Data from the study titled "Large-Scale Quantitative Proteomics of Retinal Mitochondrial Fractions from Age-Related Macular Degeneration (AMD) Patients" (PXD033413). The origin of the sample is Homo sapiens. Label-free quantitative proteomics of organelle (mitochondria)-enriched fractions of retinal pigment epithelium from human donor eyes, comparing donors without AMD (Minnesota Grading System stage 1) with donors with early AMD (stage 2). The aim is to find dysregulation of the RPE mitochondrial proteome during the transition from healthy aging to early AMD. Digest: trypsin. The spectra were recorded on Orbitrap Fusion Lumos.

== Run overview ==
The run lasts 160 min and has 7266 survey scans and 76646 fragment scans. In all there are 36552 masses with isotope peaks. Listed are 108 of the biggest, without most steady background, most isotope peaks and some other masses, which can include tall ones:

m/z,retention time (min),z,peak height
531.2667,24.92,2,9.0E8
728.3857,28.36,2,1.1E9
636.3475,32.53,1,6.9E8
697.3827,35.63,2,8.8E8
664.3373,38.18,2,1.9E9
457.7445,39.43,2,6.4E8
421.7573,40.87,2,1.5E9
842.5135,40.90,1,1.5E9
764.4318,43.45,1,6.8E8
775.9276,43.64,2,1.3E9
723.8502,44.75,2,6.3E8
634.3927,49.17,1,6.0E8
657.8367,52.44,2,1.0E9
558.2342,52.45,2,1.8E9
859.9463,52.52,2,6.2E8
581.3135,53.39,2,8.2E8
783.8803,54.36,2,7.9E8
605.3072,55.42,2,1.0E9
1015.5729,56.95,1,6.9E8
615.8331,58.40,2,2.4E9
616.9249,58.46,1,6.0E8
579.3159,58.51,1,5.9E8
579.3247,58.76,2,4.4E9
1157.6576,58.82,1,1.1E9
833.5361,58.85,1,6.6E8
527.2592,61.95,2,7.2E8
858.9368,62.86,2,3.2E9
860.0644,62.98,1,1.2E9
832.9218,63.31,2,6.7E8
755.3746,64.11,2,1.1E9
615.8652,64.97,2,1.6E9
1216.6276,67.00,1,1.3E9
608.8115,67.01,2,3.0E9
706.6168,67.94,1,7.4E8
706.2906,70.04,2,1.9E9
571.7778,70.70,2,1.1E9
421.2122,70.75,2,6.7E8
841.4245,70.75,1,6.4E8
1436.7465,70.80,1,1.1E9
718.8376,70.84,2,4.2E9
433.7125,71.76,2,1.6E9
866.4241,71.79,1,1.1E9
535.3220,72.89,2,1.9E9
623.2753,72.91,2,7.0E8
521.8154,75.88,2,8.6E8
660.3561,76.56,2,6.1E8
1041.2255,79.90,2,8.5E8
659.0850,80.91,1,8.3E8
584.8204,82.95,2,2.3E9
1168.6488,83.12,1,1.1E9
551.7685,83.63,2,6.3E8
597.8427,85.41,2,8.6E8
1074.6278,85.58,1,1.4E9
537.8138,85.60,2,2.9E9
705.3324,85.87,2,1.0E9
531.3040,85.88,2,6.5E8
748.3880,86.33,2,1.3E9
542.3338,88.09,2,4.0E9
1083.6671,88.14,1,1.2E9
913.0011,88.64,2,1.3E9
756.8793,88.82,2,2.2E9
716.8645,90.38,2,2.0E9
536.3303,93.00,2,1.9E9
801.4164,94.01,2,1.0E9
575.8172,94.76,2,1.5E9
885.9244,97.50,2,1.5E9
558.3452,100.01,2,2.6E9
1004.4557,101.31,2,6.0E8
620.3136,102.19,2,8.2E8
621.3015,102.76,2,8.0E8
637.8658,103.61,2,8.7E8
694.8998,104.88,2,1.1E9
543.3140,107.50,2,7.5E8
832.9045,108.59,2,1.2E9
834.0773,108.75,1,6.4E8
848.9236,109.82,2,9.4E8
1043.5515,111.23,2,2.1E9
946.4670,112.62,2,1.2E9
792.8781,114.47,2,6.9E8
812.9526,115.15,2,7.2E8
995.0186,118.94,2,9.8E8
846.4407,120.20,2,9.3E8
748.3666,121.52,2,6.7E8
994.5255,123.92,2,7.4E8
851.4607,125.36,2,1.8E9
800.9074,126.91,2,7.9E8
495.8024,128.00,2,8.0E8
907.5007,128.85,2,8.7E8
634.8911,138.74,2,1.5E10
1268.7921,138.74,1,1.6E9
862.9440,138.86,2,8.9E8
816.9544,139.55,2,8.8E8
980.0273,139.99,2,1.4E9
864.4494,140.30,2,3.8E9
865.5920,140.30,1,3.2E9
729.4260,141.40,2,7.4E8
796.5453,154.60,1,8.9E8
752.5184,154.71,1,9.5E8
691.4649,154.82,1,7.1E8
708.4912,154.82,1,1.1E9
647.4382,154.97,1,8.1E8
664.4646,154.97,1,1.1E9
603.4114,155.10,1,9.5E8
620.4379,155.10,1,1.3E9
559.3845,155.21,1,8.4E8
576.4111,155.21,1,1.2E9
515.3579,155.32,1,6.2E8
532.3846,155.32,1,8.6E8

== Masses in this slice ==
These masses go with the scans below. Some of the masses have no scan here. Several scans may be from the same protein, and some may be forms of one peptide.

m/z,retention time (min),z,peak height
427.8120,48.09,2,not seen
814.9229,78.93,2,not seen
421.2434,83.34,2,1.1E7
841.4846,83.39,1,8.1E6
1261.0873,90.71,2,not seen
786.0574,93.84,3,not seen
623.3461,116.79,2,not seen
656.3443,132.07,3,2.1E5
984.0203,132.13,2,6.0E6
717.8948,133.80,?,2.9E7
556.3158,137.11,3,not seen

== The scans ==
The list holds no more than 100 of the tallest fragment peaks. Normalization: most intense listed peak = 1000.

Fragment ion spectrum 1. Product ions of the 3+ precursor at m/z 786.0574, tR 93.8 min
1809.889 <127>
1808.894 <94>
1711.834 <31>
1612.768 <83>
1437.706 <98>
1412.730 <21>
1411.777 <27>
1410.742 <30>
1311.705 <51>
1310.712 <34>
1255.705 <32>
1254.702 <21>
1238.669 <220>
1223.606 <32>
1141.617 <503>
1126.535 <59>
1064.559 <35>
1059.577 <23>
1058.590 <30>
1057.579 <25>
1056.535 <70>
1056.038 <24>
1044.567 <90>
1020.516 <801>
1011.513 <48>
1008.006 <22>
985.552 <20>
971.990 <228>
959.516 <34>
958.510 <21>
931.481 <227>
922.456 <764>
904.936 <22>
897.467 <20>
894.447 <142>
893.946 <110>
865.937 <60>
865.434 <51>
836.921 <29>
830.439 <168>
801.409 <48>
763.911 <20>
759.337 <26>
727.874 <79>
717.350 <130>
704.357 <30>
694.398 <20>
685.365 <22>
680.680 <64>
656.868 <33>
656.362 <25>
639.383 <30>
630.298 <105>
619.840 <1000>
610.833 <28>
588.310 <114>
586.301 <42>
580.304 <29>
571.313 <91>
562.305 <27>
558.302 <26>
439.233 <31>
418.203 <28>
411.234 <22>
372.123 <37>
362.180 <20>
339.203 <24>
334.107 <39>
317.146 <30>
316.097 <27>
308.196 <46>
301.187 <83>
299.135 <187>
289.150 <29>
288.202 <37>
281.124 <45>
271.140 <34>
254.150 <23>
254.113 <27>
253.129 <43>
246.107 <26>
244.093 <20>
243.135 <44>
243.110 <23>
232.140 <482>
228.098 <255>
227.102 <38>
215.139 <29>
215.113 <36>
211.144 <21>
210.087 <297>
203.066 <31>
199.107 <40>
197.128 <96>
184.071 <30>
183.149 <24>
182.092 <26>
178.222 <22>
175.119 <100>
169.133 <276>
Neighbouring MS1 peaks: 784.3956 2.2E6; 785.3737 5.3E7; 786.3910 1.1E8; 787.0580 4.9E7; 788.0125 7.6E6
What each peak is: 1020.516: y19++ | 922.456: y17++ | 232.140: y2 | 228.098: b3-H2O | 971.990: y18++ | 299.135: b4-H2O | 894.447: y16++ isotope | 893.946: y16++ | 630.298: y5 | 175.119: y1 | 1437.706: y12-NH3 | 727.874: y12++ | 865.937: y15++ isotope | 1126.535: y9-NH3 | 865.434: y15++ | 1011.513: y19-H2O++ | 801.409: y13++ | 215.113: y2-NH3 | 271.140: int VGGG | 317.146: b4 | 704.357: y20+++ | 836.921: y14++ | 289.150: a4 | 759.337: y6 | 246.107: b3 | 1056.038: y20++ | 243.110: int GGGA | 254.150: int PVG
Candidates:
1) GSTAPVGGGAFPTIVEREPWDGR, 0.99
From: Protein disulfide-isomerase A6 (PDIA6, Q15084)

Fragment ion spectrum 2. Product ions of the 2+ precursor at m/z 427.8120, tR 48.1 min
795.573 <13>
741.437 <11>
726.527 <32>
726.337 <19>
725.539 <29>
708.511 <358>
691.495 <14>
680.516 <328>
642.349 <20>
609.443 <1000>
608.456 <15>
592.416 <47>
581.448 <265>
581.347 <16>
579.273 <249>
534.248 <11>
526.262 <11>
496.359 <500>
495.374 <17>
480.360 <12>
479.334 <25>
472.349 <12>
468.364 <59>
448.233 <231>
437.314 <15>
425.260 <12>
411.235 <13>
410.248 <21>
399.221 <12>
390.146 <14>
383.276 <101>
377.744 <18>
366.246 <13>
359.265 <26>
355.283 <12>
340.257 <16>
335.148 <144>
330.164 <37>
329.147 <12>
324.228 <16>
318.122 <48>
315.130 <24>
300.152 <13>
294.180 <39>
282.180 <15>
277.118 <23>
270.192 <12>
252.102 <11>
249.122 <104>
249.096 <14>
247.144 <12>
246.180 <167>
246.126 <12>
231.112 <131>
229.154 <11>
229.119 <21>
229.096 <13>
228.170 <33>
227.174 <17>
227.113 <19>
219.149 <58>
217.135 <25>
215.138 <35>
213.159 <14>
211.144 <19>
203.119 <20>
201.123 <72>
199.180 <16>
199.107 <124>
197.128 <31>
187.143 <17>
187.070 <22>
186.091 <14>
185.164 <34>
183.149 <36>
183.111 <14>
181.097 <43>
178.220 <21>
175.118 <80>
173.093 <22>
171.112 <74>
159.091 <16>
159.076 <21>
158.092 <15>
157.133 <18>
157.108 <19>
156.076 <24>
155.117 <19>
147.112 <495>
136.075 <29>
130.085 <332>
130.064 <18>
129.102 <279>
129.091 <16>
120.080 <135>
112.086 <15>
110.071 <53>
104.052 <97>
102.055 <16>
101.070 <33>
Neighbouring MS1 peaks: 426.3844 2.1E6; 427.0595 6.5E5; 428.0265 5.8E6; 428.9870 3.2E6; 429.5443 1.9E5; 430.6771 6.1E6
What each peak is: 609.443: b5 | 496.359: b4 | 147.112: y1 | 708.511: b6 | 130.085: y1-NH3 | 680.516: a6 | 129.102: y1-H2O | 581.448: a5 | 246.180: y2 | 383.276: b3 | 468.364: a4 | 592.416: b5-NH3 | 185.164: int LV-CO | 228.170: y2-H2O | 359.265: y3 | 479.334: b4-NH3 | 227.174: int II | 199.180: int II-CO | 340.257: int IIL | 112.086: imm R-NH3 | 213.159: int LV | 366.246: b3-NH3 | 355.283: a3 | 472.349: y4 | 270.192: b2 | 229.154: y2-NH3
Candidates:
1) RIILLVK, 0.98
From: 6-phosphogluconate dehydrogenase, decarboxylating (PGD, P52209)

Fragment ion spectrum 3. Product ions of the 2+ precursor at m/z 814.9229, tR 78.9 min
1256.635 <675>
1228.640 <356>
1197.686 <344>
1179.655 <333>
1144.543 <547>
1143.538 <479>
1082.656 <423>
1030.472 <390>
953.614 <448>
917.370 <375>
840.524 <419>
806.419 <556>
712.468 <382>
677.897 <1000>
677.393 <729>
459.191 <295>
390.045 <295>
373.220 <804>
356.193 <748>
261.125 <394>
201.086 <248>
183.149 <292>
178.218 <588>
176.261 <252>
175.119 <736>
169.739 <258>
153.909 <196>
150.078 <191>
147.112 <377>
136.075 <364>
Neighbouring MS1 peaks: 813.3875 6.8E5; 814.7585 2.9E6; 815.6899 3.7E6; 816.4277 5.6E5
What each peak is: 677.897: y11++ isotope | 373.220: y3 | 356.193: y3-NH3 | 175.119: y1 | 677.393: y11++ | 1256.635: b10 | 806.419: parent-NH3++ | 1144.543: b9 isotope | 1143.538: b9 | 953.614: y8 | 1082.656: y9 | 840.524: y7 | 1030.472: b8 | 712.468: y6 | 917.370: b7 | 1228.640: a10 | 1197.686: y10 | 1179.655: y10-H2O | 459.191: b7++
Candidates:
1) C(cam)DRDEIQLILPTR, 0.99
From: Rod cGMP-specific 3',5'-cyclic phosphodiesterase subunit beta (PDE6B, P35913)

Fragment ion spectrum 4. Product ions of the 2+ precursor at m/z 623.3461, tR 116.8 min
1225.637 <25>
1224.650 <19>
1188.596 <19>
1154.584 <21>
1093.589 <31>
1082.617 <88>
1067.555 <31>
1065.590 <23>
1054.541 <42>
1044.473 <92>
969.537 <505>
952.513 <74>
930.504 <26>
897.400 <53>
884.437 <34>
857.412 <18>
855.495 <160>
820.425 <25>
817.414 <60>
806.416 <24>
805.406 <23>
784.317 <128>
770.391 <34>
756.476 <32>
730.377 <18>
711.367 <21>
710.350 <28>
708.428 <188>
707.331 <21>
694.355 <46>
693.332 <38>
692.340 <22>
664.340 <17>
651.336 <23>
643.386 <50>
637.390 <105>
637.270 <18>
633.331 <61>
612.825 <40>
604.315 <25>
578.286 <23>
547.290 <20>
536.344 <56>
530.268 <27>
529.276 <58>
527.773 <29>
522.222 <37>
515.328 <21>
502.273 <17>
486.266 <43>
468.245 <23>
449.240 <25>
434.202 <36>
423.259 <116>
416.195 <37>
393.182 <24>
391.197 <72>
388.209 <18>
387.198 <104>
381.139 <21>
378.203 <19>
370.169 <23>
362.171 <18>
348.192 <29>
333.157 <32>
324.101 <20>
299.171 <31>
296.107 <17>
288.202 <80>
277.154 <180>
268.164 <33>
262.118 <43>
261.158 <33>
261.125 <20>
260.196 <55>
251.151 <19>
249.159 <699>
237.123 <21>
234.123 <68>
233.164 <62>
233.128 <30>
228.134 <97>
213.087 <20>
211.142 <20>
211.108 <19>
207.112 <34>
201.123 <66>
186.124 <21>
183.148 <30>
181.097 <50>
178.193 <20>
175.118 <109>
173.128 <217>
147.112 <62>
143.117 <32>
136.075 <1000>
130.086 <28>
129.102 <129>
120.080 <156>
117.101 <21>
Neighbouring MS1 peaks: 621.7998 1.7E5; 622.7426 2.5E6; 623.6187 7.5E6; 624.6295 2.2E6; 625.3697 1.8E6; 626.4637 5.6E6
What each peak is: 136.075: imm Y | 249.159: a2 | 969.537: y8 | 708.428: y6 | 277.154: b2 | 855.495: y7 | 120.080: imm F | 129.102: y1-H2O | 423.259: y3 | 637.390: y5 | 228.134: int LN | 1082.617: y9 | 952.513: y8-NH3 | 391.197: b3 | 234.123: int NF-CO | 147.112: y1 | 536.344: y4 | 260.196: y2 | 262.118: int NF | 434.202: int NFAT | 333.157: int NFA | 710.350: b6 | 130.086: y1-NH3 | 449.240: int ATLY | 1065.590: y9-NH3 | 692.340: b6-H2O | 378.203: int TLY
Candidates:
1) YLNFATLYLK, 0.99
From: Rod cGMP-specific 3',5'-cyclic phosphodiesterase subunit beta (PDE6B, P35913)
Looks chimeric with: YC(cam)GKPYTYAYGLGLNHFVPDR [z=4] - 175.118: y1 | 324.101: b2 | 387.198: y3 | 486.266: y4 | 633.331: y5 | 770.391: y6 | 884.437: y7 | 1054.541: y9 | 1224.650: y11

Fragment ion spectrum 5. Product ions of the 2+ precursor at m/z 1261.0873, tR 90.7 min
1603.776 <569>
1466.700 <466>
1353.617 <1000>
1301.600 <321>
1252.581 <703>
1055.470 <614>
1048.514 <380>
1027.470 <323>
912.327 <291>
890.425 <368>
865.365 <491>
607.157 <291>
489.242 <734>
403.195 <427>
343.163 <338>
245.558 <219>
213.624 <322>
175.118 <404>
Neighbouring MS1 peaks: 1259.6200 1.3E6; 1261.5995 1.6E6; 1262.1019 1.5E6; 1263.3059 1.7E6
What each peak is: 1353.617: y12 | 489.242: y4 | 1252.581: parent-NH3++ | 1055.470: b8 | 1603.776: y14 | 865.365: y8 | 1466.700: y13 | 175.118: y1 | 1048.514: y18++ | 1027.470: a8
Candidates:
1) FYDQLNHHIFELVSSSDANER, 0.90
From: Serine/threonine-protein kinase mTOR (MTOR, P42345)

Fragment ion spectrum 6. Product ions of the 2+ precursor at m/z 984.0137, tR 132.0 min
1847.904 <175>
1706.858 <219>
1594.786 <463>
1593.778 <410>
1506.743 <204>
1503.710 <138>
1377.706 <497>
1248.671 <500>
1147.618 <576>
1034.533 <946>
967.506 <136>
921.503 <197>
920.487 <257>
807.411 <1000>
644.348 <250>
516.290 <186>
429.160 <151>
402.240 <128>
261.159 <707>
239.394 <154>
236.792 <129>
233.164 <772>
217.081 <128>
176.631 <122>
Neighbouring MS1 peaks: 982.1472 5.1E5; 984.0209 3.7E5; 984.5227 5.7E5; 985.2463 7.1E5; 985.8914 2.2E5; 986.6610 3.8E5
What each peak is: 807.411: y6 | 1034.533: y8 | 233.164: a2 | 261.159: b2 | 1147.618: y9 | 1248.671: y10 | 1377.706: y11 | 1594.786: y13 isotope | 1593.778: y13 | 920.487: y7 | 644.348: y5 | 1706.858: y14 | 1506.743: y12 | 516.290: y4 | 402.240: y3 | 217.081: int SE
Candidates:
1) FLLSEETLNIYQNLNR, 0.99
From: Rod cGMP-specific 3',5'-cyclic phosphodiesterase subunit beta (PDE6B, P35913)

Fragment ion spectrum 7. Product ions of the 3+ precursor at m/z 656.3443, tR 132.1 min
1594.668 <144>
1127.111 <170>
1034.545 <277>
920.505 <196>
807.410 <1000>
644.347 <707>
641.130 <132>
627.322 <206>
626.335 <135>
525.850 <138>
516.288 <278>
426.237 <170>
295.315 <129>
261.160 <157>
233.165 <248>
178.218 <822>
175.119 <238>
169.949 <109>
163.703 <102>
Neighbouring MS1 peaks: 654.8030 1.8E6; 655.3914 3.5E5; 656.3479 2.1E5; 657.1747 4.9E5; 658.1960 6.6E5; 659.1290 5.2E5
Same neutral mass as scan 6, in a different charge state and at about the same time. The peaks in common include that scan's b2, y4, y5, y6 and y8.
What each peak is: 807.410: y6 | 644.347: y5 | 516.288: y4 | 1034.545: y8 | 233.165: a2 | 175.119: y1 | 627.322: y5-NH3 | 261.160: b2
Candidates:
1) FLLSEETLNIYQNLNR, 0.90
From: Rod cGMP-specific 3',5'-cyclic phosphodiesterase subunit beta (PDE6B, P35913)

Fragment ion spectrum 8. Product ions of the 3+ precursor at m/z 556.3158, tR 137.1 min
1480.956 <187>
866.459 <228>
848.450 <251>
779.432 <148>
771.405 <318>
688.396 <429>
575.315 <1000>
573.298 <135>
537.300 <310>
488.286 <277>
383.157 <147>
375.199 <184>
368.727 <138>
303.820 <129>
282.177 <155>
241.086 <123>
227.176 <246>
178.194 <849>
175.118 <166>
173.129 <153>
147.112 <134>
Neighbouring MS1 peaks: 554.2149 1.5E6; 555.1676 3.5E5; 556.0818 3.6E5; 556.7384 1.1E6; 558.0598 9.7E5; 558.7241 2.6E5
What each peak is: 575.315: y5 | 688.396: y6 | 537.300: b6 | 488.286: y4 | 848.450: b9-H2O | 227.176: int IL | 866.459: b9 | 375.199: y3 | 779.432: b8 | 147.112: y1
Candidates:
1) GPTPAILESLISINNK, 0.99
From: Serine/threonine-protein kinase mTOR (MTOR, P42345)

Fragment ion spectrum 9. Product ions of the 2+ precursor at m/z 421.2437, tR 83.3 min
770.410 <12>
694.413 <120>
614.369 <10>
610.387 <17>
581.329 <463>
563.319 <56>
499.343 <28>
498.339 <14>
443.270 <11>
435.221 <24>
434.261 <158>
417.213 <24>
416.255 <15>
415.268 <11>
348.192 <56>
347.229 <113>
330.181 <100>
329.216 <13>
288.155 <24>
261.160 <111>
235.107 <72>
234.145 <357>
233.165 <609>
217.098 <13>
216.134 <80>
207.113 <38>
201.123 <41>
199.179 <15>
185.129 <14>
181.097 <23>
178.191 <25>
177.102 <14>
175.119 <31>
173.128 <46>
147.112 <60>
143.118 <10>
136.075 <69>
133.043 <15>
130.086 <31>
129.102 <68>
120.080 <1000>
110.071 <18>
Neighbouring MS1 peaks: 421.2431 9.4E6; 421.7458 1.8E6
What each peak is: 120.080: imm F | 233.165: a2 | 581.329: y5 | 234.145: y2 | 434.261: y4 | 694.413: y6 | 347.229: y3 | 261.160: b2 | 330.181: int LFS-H2O | 216.134: y2-H2O | 235.107: int FS | 129.102: y1-H2O | 147.112: y1 | 348.192: int LFS | 563.319: y5-H2O | 173.128: int SI-CO | 201.123: int SI | 207.113: int FS-CO | 130.086: y1-NH3 | 435.221: int FSIS | 288.155: int SIS | 217.098: int FS-H2O | 329.216: y3-H2O
Candidates:
1) FLFSISK, 0.85
2) FLFSLSK, 0.15
From: Rod cGMP-specific 3',5'-cyclic phosphodiesterase subunit beta (PDE6B, P35913) (or a close relative)

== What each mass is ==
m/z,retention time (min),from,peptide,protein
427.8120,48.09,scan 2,RIILLVK,PGD
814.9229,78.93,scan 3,C(cam)DRDEIQLILPTR,PDE6B
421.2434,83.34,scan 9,FLFSISK,PDE6B (or a close relative)
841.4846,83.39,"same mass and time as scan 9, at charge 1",FLFSISK,PDE6B (or a close relative)
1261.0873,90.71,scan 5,FYDQLNHHIFELVSSSDANER,MTOR
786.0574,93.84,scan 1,GSTAPVGGGAFPTIVEREPWDGR,PDIA6
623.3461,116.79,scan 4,YLNFATLYLK,PDE6B
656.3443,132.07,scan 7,FLLSEETLNIYQNLNR,PDE6B
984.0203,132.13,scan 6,FLLSEETLNIYQNLNR,PDE6B
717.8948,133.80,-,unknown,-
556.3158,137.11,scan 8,GPTPAILESLISINNK,MTOR

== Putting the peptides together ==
- Scans 3, 4, 6, 7 and 9: 4 peptides of Rod cGMP-specific 3',5'-cyclic phosphodiesterase subunit beta (PDE6B, P35913). These scans cover residues 212-221, 458-470, 543-549 and 635-650 of its 854 residues. 1 of the peptides could also come from a close relative.
- Scans 5 and 8: 2 peptides of Serine/threonine-protein kinase mTOR (MTOR, P42345). These scans cover residues 63-83 and 1407-1422 of its 2549 residues.